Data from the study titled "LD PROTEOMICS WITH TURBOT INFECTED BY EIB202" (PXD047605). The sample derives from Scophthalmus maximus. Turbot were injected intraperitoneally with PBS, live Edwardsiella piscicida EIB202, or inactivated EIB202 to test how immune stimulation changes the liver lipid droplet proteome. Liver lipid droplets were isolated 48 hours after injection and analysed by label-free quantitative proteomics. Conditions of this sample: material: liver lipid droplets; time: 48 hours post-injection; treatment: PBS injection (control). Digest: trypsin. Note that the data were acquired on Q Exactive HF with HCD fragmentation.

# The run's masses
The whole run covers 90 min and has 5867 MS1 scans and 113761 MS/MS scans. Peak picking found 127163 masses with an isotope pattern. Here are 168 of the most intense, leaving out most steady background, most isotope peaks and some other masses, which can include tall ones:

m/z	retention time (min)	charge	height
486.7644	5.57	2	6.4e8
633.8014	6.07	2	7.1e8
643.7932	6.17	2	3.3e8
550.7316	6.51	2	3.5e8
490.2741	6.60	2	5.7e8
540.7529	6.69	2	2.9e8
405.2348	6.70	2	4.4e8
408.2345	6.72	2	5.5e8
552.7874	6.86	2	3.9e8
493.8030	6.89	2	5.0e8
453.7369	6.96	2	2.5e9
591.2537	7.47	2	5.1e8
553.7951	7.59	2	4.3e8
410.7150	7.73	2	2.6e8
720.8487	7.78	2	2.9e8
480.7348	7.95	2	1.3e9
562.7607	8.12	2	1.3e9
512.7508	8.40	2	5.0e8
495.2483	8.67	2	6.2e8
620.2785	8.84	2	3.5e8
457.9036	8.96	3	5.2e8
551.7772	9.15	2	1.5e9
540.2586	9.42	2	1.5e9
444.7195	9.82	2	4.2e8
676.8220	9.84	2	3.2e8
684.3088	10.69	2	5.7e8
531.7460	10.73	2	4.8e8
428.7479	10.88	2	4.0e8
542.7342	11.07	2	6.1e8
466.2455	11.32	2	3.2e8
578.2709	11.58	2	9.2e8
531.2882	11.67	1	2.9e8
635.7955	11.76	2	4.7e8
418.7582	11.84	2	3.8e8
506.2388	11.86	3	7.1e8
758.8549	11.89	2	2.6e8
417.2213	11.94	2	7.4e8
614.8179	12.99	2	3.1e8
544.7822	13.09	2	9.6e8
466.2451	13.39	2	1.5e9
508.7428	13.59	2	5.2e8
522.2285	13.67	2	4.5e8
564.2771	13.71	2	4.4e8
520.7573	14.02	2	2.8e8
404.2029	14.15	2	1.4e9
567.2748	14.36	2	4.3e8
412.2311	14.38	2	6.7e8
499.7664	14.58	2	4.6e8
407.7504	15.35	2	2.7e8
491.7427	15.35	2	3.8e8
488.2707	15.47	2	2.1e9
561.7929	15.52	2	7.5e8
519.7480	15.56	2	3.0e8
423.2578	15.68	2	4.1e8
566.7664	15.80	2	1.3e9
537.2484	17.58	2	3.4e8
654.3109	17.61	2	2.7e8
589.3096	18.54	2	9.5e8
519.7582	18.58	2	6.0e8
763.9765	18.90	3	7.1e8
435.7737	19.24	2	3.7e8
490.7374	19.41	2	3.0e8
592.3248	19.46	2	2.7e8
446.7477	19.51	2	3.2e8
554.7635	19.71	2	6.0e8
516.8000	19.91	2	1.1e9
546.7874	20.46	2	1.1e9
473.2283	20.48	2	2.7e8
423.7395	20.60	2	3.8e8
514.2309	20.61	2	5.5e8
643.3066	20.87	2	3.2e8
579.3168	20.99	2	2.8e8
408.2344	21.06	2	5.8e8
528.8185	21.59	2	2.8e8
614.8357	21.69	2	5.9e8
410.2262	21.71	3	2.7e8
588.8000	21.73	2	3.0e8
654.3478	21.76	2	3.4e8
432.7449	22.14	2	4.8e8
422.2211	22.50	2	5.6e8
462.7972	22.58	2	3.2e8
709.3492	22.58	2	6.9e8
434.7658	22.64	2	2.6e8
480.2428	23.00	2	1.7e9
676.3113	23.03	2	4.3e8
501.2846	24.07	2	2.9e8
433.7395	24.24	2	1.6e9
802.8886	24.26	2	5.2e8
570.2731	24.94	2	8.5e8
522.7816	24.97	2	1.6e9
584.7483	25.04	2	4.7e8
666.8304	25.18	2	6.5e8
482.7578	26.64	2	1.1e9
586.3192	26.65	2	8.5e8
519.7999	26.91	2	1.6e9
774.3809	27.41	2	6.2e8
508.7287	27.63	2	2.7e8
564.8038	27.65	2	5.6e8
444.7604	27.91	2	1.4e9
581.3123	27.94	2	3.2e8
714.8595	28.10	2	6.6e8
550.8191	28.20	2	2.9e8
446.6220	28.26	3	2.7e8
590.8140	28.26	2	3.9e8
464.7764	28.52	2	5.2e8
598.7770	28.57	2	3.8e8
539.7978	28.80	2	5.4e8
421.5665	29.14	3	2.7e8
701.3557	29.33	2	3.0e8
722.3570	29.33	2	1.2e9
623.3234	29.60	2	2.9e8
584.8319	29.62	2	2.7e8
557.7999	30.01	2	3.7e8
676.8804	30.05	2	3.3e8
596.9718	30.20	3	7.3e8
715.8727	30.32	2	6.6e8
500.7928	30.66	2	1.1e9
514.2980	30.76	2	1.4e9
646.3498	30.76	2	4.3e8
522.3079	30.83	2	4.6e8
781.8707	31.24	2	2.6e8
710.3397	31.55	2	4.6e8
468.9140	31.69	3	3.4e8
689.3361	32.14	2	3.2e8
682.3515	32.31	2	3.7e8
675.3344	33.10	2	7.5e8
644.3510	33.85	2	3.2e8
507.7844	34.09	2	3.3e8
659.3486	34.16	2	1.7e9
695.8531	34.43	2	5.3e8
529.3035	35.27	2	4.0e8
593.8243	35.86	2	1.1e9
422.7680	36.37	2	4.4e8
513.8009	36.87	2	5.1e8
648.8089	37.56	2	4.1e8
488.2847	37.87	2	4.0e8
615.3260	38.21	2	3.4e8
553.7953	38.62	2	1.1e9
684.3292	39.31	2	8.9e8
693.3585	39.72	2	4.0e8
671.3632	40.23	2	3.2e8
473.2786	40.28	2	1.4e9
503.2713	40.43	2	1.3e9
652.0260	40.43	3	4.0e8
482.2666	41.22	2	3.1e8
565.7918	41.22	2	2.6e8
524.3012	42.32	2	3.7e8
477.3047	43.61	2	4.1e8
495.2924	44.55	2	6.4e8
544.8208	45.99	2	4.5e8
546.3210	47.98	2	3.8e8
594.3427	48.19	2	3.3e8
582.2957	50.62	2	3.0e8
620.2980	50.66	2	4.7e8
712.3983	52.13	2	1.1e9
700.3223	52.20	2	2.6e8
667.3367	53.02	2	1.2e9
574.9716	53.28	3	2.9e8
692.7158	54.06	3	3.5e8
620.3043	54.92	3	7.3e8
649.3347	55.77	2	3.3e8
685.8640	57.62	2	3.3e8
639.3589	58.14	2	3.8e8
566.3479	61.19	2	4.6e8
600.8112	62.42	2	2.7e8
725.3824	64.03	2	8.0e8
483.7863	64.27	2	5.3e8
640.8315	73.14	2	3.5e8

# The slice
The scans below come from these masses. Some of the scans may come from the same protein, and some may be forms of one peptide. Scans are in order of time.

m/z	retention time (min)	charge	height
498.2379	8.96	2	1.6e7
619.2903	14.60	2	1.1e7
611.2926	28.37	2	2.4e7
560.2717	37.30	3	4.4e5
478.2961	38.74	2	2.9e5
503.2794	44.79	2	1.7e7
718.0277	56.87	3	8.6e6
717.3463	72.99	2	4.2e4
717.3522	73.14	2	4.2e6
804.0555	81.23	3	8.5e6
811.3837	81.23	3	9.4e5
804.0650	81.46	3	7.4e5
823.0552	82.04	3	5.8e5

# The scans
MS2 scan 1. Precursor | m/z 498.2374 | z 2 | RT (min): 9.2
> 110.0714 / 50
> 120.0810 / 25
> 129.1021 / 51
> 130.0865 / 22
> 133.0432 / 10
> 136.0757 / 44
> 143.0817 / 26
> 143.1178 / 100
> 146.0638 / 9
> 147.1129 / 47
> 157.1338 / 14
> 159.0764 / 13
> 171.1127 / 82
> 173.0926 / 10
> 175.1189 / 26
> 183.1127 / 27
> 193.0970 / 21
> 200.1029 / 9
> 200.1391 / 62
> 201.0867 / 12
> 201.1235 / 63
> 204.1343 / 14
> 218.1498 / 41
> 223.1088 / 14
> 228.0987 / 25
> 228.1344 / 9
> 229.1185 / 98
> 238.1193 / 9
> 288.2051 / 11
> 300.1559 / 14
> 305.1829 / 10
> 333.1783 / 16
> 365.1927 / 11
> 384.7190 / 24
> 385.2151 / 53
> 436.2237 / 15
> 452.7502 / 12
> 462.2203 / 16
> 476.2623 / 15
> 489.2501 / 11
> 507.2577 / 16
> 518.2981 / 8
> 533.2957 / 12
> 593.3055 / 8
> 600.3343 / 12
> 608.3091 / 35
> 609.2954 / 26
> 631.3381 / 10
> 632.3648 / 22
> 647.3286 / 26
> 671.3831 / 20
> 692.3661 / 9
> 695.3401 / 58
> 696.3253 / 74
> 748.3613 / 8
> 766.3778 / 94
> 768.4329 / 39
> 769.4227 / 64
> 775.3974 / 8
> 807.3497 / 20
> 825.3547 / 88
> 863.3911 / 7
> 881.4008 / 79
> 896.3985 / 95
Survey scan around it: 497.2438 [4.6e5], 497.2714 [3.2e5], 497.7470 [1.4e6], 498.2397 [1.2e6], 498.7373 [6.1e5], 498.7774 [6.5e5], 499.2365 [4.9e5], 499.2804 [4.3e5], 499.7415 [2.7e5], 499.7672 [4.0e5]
Assignment: VAESFEDAK
Estimated confidence: confident
Fragment annotation:
- 120.08: imm(F)
- 129.10: y1-H2O
- 130.09: y1-NH3
- 143.12: a2
- 147.11: y1
- 171.11: b2
- 200.14: y2-H2O
- 201.12: y2-NH3
- 218.15: y2
- 300.16: b3
- 333.18: y3
- 462.22: y4
- 609.30: y5
- 696.33: y6
- 807.35: y7-H2O
- 825.35: y7
- 896.40: y8

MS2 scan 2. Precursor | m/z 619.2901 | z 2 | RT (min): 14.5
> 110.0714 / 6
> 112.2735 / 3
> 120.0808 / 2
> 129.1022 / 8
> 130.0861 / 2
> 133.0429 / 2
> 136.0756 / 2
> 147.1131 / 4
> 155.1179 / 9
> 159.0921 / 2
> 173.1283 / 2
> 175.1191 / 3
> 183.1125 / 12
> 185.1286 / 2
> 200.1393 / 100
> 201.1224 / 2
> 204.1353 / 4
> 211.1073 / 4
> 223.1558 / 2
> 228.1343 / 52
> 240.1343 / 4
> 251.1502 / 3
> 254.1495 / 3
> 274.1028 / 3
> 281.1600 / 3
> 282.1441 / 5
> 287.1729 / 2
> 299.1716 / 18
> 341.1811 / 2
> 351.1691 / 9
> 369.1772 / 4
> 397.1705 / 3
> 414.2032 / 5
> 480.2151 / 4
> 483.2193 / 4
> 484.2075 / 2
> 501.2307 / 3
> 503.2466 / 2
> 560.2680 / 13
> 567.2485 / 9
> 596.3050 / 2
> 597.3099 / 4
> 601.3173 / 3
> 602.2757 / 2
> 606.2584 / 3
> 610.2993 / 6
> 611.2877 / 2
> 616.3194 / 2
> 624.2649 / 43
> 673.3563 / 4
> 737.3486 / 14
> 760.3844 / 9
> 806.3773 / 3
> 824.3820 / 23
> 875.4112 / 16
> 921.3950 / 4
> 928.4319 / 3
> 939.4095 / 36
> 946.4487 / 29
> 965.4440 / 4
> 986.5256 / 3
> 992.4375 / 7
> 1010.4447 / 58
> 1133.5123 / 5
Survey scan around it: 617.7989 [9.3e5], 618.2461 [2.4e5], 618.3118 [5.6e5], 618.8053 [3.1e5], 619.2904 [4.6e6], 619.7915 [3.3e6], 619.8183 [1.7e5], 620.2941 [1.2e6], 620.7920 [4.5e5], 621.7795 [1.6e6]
Assignment: NLADSIGSEM[+15.9949]GK
Estimated confidence: confident
Fragment annotation:
- 129.10: y1-H2O
- 130.09: y1-NH3
- 147.11: y1
- 173.13: internal SI-CO
- 183.11: internal SI-H2O
- 185.13: internal LA
- 200.14: a2
- 201.12: internal SI
- 204.14: y2
- 211.11: b2-NH3
- 228.13: b2
- 274.10: internal ADS
- 281.16: b3-H2O
- 282.14: b3-NH3
- 287.17: y3-CH4SO
- 299.17: b3
- 351.17: y3
- 369.18: y7^2+
- 397.17: b4-NH3
- 414.20: b4
- 480.22: y4
- 483.22: b5-H2O
- 484.21: b5-NH3
- 501.23: b5
- 503.25: y5-CH4SO
- 560.27: y6-CH4SO
- 567.25: y5
- 596.31: b6-H2O
- 606.26: y6-H2O
- 624.26: y6
- 673.36: y7-CH4SO
- 737.35: y7
- 760.38: y8-CH4SO
- 806.38: y8-H2O
- 824.38: y8
- 875.41: y9-CH4SO
- 921.40: y9-H2O
- 939.41: y9
- 946.45: y10-CH4SO
- 992.44: y10-H2O
- 1010.44: y10

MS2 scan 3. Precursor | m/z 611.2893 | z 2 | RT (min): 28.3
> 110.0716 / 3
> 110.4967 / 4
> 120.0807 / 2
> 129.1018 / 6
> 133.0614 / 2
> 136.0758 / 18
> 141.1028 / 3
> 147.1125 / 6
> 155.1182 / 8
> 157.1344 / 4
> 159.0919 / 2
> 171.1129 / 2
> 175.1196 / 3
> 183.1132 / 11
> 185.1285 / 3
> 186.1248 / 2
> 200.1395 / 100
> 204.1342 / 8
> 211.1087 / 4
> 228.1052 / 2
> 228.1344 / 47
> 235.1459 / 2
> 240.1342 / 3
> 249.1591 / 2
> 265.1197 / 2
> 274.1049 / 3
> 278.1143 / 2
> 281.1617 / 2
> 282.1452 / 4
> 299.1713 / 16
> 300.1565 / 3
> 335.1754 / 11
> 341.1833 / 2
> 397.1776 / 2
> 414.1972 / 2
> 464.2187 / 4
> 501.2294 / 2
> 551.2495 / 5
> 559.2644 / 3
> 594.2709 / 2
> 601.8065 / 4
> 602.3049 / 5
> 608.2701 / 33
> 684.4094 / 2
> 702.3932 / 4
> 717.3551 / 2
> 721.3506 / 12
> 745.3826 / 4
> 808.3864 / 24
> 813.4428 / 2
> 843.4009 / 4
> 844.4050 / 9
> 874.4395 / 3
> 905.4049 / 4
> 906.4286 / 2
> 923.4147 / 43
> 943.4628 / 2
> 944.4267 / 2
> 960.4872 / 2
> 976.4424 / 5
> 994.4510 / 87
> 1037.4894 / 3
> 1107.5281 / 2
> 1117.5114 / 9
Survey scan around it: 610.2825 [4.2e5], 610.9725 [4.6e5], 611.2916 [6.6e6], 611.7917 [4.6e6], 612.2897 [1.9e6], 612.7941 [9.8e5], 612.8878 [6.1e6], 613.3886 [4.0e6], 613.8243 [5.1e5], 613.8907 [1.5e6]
Against scan 2, the neutral mass is about 16.00 Da lighter. The peaks in common include that scan's b2, b3, b4, b5, y1 and y2. Shifted by that mass: that scan's y3 to 335.18, y4 to 464.22, y5 to 551.25, y6 to 608.27, y7 to 721.35.
Assignment: NLADSIGSEMGK
Estimated confidence: fairly confident
Fragment annotation:
- 129.10: y1-H2O
- 147.11: y1
- 157.13: internal LA-CO
- 171.11: internal IG
- 185.13: internal LA
- 186.12: y2-H2O
- 200.14: a2
- 204.13: y2
- 211.11: b2-NH3
- 228.13: b2
- 274.10: internal ADS
- 281.16: b3-H2O
- 282.15: b3-NH3
- 299.17: b3
- 300.16: internal LAD
- 335.18: y3
- 414.20: b4
- 464.22: y4
- 501.23: b5
- 551.25: y5
- 608.27: y6
- 721.35: y7
- 808.39: y8
- 905.40: y9-H2O
- 923.41: y9
- 976.44: y10-H2O
- 994.45: y10
- 1107.53: y11

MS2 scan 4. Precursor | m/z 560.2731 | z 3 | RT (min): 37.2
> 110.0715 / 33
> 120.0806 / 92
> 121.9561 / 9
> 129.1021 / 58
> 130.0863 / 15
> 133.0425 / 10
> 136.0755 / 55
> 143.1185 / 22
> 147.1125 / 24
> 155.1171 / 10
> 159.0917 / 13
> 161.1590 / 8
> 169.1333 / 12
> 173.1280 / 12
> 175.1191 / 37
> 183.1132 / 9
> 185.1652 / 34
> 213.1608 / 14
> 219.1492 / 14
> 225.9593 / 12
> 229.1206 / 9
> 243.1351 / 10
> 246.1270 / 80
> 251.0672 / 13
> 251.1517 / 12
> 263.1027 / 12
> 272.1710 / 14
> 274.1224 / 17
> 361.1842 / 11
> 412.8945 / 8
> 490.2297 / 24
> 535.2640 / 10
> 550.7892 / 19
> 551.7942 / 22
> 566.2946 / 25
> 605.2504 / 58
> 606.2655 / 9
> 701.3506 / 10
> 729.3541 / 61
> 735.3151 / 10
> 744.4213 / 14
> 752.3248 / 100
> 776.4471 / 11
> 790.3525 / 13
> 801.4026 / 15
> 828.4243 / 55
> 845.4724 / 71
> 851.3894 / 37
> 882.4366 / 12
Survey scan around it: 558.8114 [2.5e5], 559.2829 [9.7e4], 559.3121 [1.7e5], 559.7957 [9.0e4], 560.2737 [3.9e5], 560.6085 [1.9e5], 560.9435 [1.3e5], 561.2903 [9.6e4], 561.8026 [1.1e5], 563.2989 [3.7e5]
Assignment: LHSVEYVVFDEADR
Estimated confidence: confident
Fragment annotation:
- 110.07: imm(H)
- 120.08: imm(F)
- 136.08: imm(Y)
- 175.12: y1
- 229.12: internal VE
- 251.15: b2
- 263.10: internal FD
- 361.18: y3
- 490.23: y4
- 566.29: b5
- 605.25: y5
- 729.35: b6
- 752.32: y6
- 828.42: b7
- 851.39: y7

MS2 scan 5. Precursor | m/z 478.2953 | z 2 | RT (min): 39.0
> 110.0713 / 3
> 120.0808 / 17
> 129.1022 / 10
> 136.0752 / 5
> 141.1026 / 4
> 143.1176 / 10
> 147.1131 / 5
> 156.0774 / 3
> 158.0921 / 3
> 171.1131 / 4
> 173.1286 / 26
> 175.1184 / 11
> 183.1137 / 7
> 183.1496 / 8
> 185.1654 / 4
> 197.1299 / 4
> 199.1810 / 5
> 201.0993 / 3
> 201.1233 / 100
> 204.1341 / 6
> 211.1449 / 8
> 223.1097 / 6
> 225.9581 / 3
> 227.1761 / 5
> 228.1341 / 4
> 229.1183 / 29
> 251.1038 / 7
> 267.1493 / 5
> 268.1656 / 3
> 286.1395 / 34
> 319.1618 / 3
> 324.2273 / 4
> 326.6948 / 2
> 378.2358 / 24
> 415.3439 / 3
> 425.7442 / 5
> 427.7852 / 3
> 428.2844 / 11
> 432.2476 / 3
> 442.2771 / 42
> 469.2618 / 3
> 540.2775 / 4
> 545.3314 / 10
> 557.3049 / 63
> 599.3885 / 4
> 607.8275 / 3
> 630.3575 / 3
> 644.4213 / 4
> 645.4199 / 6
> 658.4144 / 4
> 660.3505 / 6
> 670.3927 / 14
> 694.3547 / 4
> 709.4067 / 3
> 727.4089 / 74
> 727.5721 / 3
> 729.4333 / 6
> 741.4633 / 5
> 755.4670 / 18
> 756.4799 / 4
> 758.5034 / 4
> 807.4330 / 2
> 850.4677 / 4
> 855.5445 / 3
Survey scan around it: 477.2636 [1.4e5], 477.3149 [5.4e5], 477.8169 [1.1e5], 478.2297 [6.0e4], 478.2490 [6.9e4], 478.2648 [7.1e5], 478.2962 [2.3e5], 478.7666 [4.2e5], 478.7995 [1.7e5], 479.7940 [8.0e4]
Assignment: TVPLILDGK
Estimated confidence: confident
Fragment annotation:
- 129.10: y1-H2O
- 147.11: y1
- 173.13: a2
- 183.11: b2-H2O
- 201.12: b2
- 204.13: y2
- 286.14: internal LDG
- 319.16: y3
- 324.23: internal PLI
- 378.24: y7^2+
- 432.25: y4
- 545.33: y5
- 658.41: y6
- 755.47: y7

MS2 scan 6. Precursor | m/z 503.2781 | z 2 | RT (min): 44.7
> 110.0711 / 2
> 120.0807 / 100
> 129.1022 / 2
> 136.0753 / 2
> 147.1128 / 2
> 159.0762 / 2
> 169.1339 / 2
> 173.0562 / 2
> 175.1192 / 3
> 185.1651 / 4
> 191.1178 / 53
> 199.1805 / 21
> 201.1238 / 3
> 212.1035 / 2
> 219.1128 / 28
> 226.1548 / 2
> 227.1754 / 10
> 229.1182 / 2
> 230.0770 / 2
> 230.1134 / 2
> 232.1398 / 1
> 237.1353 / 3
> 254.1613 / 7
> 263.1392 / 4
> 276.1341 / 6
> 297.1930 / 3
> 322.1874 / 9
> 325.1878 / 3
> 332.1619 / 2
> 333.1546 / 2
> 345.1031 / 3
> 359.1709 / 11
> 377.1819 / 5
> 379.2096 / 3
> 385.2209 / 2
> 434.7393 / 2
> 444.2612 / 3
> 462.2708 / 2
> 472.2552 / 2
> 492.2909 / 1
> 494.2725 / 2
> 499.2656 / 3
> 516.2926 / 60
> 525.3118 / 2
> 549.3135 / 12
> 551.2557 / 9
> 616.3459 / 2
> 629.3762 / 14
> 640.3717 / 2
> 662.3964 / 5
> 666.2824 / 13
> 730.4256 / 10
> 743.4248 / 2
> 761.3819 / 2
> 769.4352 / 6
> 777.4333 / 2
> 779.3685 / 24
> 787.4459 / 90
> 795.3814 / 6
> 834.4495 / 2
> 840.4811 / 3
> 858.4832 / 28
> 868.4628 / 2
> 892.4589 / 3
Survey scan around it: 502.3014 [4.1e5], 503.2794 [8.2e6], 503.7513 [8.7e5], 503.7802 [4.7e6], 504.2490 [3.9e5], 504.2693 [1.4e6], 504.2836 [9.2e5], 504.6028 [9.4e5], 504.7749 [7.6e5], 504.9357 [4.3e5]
Assignment: FAGTIPRPF
Estimated confidence: confident
Fragment annotation:
- 120.08: imm(F)
- 159.08: internal GT
- 191.12: a2
- 212.10: internal AGT-H2O
- 219.11: b2
- 230.11: internal AGT
- 254.16: internal PR
- 263.14: y2
- 276.13: b3
- 359.17: b4-H2O
- 377.18: b4
- 385.22: y7-H2O^2+
- 472.26: b5-H2O
- 494.27: prec-H2O^2+
- 499.27: y4-NH3
- 516.29: y4
- 629.38: y5
- 730.43: y6
- 743.42: b7
- 769.44: y7-H2O
- 787.45: y7
- 858.48: y8

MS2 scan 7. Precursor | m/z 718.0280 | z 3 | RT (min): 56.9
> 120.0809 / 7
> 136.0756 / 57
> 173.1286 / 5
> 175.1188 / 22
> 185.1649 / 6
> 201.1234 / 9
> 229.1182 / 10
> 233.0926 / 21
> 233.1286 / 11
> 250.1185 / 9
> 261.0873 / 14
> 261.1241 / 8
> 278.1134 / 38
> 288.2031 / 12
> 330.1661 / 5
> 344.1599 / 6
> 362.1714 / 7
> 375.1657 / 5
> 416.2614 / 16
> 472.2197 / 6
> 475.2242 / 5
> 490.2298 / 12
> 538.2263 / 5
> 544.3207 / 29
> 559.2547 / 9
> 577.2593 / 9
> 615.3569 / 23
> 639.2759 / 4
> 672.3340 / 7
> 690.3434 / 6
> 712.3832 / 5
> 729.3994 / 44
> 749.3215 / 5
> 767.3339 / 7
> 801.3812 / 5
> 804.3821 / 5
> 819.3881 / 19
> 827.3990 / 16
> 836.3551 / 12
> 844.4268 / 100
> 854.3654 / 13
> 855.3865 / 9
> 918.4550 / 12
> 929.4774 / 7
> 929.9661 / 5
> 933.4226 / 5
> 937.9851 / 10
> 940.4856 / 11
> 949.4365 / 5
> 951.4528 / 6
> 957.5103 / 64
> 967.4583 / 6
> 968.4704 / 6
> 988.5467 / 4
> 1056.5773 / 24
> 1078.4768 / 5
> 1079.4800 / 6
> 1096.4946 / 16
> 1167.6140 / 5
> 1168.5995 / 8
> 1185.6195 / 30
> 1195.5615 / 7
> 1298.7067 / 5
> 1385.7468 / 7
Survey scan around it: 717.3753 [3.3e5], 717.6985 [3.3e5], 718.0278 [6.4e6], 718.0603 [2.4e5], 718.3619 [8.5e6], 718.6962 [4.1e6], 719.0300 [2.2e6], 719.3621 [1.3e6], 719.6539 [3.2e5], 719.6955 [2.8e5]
Assignment: YNPYTQSIEVLDNAQQLR
Estimated confidence: confident
Fragment annotation:
- 136.08: imm(Y)
- 173.13: internal SI-CO
- 175.12: y1
- 201.12: internal SI
- 229.12: internal EV
- 233.13: internal PY-CO
- 250.12: a2
- 261.09: b2-NH3
- 261.12: internal PY
- 278.11: b2
- 288.20: y2
- 330.17: internal SIE
- 344.16: internal PYT-H2O
- 362.17: internal PYT
- 375.17: b3
- 416.26: y3
- 490.23: internal PYTQ
- 538.23: b4
- 544.32: y4
- 577.26: internal PYTQS
- 615.36: y5
- 639.28: b5
- 690.34: internal PYTQSI
- 729.40: y6
- 749.32: b6-H2O
- 767.33: b6
- 827.40: y7-NH3
- 836.36: b7-H2O
- 844.43: y7
- 854.37: b7
- 929.48: y16-NH3^2+
- 937.99: y16^2+
- 940.49: y8-NH3
- 949.44: b8-H2O
- 957.51: y8
- 967.46: b8
- 1056.58: y9
- 1078.48: b9-H2O
- 1079.48: b9-H2O 13C
- 1096.49: b9
- 1167.61: y10-H2O
- 1168.60: y10-NH3
- 1185.62: y10
- 1195.56: b10
- 1298.71: y11
- 1385.75: y12

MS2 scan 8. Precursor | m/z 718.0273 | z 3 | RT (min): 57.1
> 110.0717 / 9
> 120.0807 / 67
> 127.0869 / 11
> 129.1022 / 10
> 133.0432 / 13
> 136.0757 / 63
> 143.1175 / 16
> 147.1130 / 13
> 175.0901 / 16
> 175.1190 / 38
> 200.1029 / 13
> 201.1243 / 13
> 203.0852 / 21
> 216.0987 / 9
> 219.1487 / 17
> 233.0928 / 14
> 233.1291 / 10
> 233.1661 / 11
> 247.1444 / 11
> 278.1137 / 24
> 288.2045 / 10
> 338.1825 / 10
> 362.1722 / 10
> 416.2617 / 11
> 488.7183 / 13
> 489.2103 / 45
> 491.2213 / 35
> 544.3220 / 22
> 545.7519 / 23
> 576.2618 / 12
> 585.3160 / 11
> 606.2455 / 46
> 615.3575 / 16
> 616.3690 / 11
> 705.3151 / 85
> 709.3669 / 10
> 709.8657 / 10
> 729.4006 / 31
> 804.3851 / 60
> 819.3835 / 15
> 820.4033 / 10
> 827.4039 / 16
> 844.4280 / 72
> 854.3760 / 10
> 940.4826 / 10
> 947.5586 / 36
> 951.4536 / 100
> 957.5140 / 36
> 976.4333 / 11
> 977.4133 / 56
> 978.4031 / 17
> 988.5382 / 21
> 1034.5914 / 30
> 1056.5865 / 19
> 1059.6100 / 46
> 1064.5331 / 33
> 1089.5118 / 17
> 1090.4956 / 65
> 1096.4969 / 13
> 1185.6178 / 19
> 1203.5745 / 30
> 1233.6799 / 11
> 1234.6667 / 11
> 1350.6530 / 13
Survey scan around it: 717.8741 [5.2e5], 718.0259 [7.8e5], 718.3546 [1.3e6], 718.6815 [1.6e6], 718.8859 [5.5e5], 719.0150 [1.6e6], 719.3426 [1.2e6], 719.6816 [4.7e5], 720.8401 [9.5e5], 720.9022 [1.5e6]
Same precursor as scan 7 and at about the same time. Recurring here: that scan's y3, y4, y5, y6, y7, y8, y9 and y10.
Assignment: YNPYTQSIEVLDNAQQLR
Estimated confidence: confident
Fragment annotation:
- 136.08: imm(Y)
- 175.12: y1
- 278.11: b2
- 288.20: y2
- 362.17: internal PYT
- 416.26: y3
- 544.32: y4
- 615.36: y5
- 729.40: y6
- 827.40: y7-NH3
- 844.43: y7
- 854.38: b7
- 940.48: y8-NH3
- 957.51: y8
- 1056.59: y9
- 1096.50: b9
- 1185.62: y10
Probable co-eluting peptide: AMAQSPLNLLSYK, charge 2, m/z 718.39; its peaks: y1 147.11, b2 203.09, b5 489.21, y8 947.56, y9 1034.59, y11 1233.68

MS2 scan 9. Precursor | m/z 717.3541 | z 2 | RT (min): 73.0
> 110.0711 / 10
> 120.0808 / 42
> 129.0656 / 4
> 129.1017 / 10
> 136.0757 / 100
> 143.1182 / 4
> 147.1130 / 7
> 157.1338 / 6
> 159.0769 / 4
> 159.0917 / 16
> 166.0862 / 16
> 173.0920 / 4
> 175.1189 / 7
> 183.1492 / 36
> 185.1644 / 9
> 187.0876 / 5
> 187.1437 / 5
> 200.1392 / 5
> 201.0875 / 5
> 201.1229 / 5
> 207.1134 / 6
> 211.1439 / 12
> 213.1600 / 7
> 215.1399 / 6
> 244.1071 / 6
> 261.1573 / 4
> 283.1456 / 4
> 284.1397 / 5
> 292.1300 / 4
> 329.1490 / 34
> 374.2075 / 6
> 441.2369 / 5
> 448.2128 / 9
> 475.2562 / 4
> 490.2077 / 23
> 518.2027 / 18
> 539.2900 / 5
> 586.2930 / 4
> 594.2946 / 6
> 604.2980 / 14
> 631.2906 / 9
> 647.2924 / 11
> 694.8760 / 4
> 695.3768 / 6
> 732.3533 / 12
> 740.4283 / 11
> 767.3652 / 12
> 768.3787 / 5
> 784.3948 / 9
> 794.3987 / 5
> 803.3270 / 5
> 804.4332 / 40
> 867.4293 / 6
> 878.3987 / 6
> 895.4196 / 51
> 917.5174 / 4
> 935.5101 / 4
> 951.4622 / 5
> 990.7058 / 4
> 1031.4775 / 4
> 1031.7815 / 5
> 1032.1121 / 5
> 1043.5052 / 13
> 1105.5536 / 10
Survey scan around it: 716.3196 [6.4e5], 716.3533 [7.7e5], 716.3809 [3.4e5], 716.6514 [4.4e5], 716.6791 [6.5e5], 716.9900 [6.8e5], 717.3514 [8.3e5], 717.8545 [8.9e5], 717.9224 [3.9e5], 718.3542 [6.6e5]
Assignment: YPITEYQPIYF
Estimated confidence: confident
Fragment annotation:
- 120.08: imm(F)
- 136.08: imm(Y)
- 166.09: y1
- 183.15: internal PI-CO
- 187.14: internal IT-CO
- 211.14: internal PI
- 215.14: internal IT
- 292.13: internal YQ
- 329.15: y2
- 374.21: b3
- 441.24: internal PITE
- 475.26: b4
- 539.29: y4
- 586.29: b5-H2O
- 604.30: b5
- 732.35: internal PITEYQ
- 767.37: b6
- 867.43: a7
- 878.40: b7-NH3
- 895.42: b7
- 1105.55: b9

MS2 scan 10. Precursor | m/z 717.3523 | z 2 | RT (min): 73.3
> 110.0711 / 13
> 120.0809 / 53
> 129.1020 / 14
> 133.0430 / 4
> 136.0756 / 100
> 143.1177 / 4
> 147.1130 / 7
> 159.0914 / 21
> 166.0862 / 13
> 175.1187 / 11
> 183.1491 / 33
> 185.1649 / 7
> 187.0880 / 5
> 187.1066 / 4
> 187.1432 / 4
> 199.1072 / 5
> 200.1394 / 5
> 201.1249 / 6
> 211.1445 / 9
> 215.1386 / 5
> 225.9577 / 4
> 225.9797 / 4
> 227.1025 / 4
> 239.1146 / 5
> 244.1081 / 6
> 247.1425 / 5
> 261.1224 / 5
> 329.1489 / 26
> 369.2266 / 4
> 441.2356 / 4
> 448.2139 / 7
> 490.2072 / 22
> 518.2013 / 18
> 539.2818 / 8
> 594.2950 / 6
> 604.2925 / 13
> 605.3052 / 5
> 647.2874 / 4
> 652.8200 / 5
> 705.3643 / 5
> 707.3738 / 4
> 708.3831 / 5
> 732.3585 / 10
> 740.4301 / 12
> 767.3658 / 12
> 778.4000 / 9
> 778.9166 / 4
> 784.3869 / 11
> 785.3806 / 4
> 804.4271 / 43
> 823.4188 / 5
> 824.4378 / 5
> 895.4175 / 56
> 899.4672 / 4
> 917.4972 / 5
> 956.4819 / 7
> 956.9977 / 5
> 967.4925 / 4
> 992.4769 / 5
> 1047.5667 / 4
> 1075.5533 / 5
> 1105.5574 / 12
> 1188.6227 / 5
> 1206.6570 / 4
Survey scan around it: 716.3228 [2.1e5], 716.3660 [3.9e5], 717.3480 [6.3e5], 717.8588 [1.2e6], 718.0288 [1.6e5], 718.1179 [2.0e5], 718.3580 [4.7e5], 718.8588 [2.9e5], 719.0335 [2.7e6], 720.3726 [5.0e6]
Same precursor as scan 9 and at about the same time. Recurring here: scan 9's b5, b6, b7, b9, y1, y2 and y4.
Assignment: YPITEYQPIYF
Estimated confidence: confident
Fragment annotation:
- 120.08: imm(F)
- 136.08: imm(Y)
- 166.09: y1
- 183.15: internal PI-CO
- 187.14: internal IT-CO
- 211.14: internal PI
- 215.14: internal IT
- 261.12: b2
- 329.15: y2
- 441.24: internal PITE
- 539.28: y4
- 604.29: b5
- 732.36: internal PITEYQ
- 767.37: b6
- 895.42: b7
- 992.48: b8
- 1105.56: b9

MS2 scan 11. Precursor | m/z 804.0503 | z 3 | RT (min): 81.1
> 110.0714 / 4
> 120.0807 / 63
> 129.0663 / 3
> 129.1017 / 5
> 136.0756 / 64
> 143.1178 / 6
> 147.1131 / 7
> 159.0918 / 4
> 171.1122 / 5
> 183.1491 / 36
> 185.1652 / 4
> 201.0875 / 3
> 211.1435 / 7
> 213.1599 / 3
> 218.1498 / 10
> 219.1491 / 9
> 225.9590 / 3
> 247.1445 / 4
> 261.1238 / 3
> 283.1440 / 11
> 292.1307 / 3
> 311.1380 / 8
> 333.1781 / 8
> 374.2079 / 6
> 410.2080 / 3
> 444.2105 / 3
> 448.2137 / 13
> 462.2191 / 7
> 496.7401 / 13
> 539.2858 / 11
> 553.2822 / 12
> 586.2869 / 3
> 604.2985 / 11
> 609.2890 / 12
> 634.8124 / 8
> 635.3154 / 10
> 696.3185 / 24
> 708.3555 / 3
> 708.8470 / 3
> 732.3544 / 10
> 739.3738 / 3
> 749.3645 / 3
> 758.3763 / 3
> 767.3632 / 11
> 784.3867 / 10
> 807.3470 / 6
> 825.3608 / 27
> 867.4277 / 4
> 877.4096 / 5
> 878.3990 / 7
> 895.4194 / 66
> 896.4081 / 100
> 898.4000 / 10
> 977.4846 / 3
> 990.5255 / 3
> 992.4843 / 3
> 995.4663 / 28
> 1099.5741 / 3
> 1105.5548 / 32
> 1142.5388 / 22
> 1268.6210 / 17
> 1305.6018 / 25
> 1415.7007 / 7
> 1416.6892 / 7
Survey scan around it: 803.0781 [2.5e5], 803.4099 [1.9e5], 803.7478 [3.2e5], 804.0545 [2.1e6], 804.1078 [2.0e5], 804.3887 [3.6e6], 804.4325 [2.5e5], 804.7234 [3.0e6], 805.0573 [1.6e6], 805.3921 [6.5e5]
Relative to scan 9, the neutral mass is about 976.44 Da heavier. Shared peaks include that scan's b3, b5, b6, b7 and b9. Shifted by that mass: scan 9's y1 to 1142.54 (y10 here), y2 to 1305.60 (y11 here).
Assignment: YPITEYQPIYFVAESFEDAK
Estimated confidence: leaning
Competing matches: PYITEYQPIYFVAESFEDAK (doubtful)
Fragment annotation under the best match:
- 120.08: imm(F)
- 129.10: y1-H2O
- 136.08: imm(Y)
- 143.12: internal VA-CO
- 147.11: y1
- 171.11: internal VA
- 183.15: internal PI-CO
- 201.09: internal AE
- 211.14: internal PI
- 218.15: y2
- 219.15: internal FV-CO
- 247.14: internal FV
- 261.12: b2
- 283.14: internal YF-CO
- 292.13: internal YQ
- 311.14: internal YF
- 333.18: y3
- 374.21: b3
- 410.21: internal YFV
- 444.21: y4-H2O
- 462.22: y4
- 586.29: b5-H2O
- 604.30: b5
- 609.29: y5
- 696.32: y6
- 732.35: internal PITEYQ
- 758.38: y13^2+
- 767.36: b6
- 807.35: y7-H2O
- 825.36: y7
- 867.43: a7
- 877.41: b7-H2O
- 878.40: b7-NH3
- 895.42: b7
- 896.41: y8
- 992.48: b8
- 995.47: y9
- 1105.55: b9
- 1142.54: y10
- 1268.62: b10
- 1305.60: y11
- 1415.70: b11

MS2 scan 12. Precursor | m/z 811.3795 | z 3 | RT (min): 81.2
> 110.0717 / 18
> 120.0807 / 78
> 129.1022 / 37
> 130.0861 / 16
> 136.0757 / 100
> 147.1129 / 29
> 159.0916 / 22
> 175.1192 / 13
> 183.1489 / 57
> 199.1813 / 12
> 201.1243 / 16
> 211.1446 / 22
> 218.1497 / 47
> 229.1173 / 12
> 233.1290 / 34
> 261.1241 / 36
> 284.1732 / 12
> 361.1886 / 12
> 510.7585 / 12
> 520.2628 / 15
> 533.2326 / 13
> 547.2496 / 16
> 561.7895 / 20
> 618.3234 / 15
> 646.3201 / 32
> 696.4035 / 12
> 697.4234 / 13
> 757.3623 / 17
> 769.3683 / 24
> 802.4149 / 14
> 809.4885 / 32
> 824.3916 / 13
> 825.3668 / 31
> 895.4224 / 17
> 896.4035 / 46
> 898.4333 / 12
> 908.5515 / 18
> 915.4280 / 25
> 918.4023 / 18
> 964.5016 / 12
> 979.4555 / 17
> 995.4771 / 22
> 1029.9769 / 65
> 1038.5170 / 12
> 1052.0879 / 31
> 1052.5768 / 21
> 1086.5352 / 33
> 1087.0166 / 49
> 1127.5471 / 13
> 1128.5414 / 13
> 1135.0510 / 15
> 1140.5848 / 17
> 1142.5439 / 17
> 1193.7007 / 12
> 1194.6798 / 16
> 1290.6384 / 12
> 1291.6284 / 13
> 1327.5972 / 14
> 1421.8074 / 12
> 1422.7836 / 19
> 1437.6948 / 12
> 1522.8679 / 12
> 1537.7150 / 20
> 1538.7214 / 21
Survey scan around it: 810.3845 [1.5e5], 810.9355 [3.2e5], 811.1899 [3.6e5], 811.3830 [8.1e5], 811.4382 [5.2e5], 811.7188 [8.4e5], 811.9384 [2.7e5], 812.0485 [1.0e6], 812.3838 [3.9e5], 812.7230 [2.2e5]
Assignment: no peptide assigned

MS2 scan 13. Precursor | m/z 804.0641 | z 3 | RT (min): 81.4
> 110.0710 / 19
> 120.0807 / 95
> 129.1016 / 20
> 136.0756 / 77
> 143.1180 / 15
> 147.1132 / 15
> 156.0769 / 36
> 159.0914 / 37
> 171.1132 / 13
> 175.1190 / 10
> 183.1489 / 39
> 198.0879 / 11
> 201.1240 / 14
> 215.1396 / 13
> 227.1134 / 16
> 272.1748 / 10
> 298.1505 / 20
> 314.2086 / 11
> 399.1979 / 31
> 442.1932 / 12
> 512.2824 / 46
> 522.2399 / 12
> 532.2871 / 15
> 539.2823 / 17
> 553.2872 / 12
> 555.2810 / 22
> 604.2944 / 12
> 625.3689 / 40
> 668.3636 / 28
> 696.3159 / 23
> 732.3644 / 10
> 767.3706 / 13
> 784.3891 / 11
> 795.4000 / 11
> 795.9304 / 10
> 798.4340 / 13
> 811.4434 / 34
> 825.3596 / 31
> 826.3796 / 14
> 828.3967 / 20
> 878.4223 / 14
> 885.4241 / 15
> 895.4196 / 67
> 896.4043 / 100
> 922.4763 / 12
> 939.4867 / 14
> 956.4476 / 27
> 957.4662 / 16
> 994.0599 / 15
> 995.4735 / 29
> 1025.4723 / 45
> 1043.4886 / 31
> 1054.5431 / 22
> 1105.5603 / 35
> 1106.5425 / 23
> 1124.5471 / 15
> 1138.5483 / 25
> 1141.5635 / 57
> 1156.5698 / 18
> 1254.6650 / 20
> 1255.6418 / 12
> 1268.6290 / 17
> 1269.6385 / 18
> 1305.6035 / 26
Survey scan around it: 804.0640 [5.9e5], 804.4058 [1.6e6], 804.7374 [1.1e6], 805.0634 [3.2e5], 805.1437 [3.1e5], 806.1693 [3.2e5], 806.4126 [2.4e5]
Relative to scan 9, the neutral mass is about 976.48 Da heavier. Recurring here: that scan's b5, b6, b7 and b9. Shifted by that mass: that scan's y2 to 1305.60 (y11 here).
Assignment: YPITEYQPIYFVAESFEDAK
Estimated confidence: fairly confident
Fragment annotation:
- 120.08: imm(F)
- 129.10: y1-H2O
- 136.08: imm(Y)
- 147.11: y1
- 201.12: y2-NH3
- 604.29: b5
- 696.32: y6
- 767.37: b6
- 825.36: y7
- 895.42: b7
- 896.40: y8
- 995.47: y9
- 1105.56: b9
- 1124.55: y10-H2O
- 1268.63: b10
- 1269.64: b10 13C
- 1305.60: y11

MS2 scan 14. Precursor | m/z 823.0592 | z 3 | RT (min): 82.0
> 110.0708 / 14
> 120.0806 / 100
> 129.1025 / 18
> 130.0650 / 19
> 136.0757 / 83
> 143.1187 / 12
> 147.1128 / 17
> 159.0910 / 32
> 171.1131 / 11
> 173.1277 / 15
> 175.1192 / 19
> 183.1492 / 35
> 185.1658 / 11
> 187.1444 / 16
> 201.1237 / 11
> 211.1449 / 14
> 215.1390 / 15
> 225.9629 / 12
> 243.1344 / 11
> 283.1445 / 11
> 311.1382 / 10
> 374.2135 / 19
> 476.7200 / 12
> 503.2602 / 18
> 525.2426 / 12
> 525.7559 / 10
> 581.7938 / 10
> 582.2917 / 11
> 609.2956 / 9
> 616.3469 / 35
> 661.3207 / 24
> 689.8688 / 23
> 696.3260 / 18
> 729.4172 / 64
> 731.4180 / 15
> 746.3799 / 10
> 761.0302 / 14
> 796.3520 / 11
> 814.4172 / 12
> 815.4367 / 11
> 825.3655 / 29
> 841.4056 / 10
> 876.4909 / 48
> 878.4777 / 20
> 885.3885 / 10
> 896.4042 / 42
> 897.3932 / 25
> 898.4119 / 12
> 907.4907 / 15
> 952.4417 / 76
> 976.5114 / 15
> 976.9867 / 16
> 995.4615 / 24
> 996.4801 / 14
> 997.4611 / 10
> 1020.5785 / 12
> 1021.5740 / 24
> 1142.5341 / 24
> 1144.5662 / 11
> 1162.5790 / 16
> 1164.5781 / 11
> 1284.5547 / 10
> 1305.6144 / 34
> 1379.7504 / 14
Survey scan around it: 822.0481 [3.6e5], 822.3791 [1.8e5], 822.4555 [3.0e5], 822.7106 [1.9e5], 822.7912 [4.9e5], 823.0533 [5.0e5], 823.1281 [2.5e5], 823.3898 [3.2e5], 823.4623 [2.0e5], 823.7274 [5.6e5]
Compared with scan 13, this peptide measures about 56.99 Da heavier. The peaks in common include scan 13's y1, y6, y7, y8, y9 and y11.
Assignment: [+57.0215]-YPITEYQPIYFVAESFEDAK
Estimated confidence: tentative
Competing matches: YPITE[+57.0215]YQPIYFVAESFEDAK (doubtful)
Fragment annotation under the best match:
- 120.08: imm(F)
- 129.10: y1-H2O
- 136.08: imm(Y)
- 147.11: y1
- 201.12: y2-NH3
- 609.30: y5
- 661.32: b5
- 696.33: y6
- 825.37: y7
- 896.40: y8
- 952.44: b7
- 995.46: y9
- 1142.53: y10
- 1144.57: b9-H2O
- 1162.58: b9
- 1305.61: y11

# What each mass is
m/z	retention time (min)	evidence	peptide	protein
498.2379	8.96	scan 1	VAESFEDAK	Phenylalanine-4-hydroxylase (A0A2U9B384)
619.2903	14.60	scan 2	NLADSIGSEM[+15.9949]GK	Phenylalanine-4-hydroxylase (A0A2U9B384)
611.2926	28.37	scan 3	NLADSIGSEMGK	Phenylalanine-4-hydroxylase (A0A2U9B384)
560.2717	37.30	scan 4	LHSVEYVVFDEADR	RNA helicase (A0A6A4SH03)
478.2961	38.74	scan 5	TVPLILDGK	RNA helicase (A0A6A4SH03)
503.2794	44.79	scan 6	FAGTIPRPF	Phenylalanine-4-hydroxylase (A0A2U9B384)
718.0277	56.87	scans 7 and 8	YNPYTQSIEVLDNAQQLR	Phenylalanine-4-hydroxylase (A0A2U9B384)
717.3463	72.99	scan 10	YPITEYQPIYF	Phenylalanine-4-hydroxylase (A0A2U9B384)
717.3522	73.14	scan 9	YPITEYQPIYF	Phenylalanine-4-hydroxylase (A0A2U9B384)
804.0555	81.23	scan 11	YPITEYQPIYFVAESFEDAK (uncertain)	Phenylalanine-4-hydroxylase (A0A2U9B384), if the peptide is right
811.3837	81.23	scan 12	unknown	-
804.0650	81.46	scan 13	YPITEYQPIYFVAESFEDAK	Phenylalanine-4-hydroxylase (A0A2U9B384)
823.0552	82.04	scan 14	[+57.0215]-YPITEYQPIYFVAESFEDAK (uncertain)	Phenylalanine-4-hydroxylase (A0A2U9B384), if the peptide is right

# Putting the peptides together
- Scans 1, 2, 3, 6, 7, 8, 9, 10 and 13: 6 peptides of Phenylalanine-4-hydroxylase (SMAX5B_010577, A0A2U9B384). These scans cover residues 385-404, 410-418 and 422-451 of its 849 residues. Scans 11 and 14 may belong here too.
- Scans 4 and 5: 2 peptides of RNA helicase (F2P81_016043, A0A6A4SH03). These scans cover residues 136-144 and 248-261 of its 899 residues.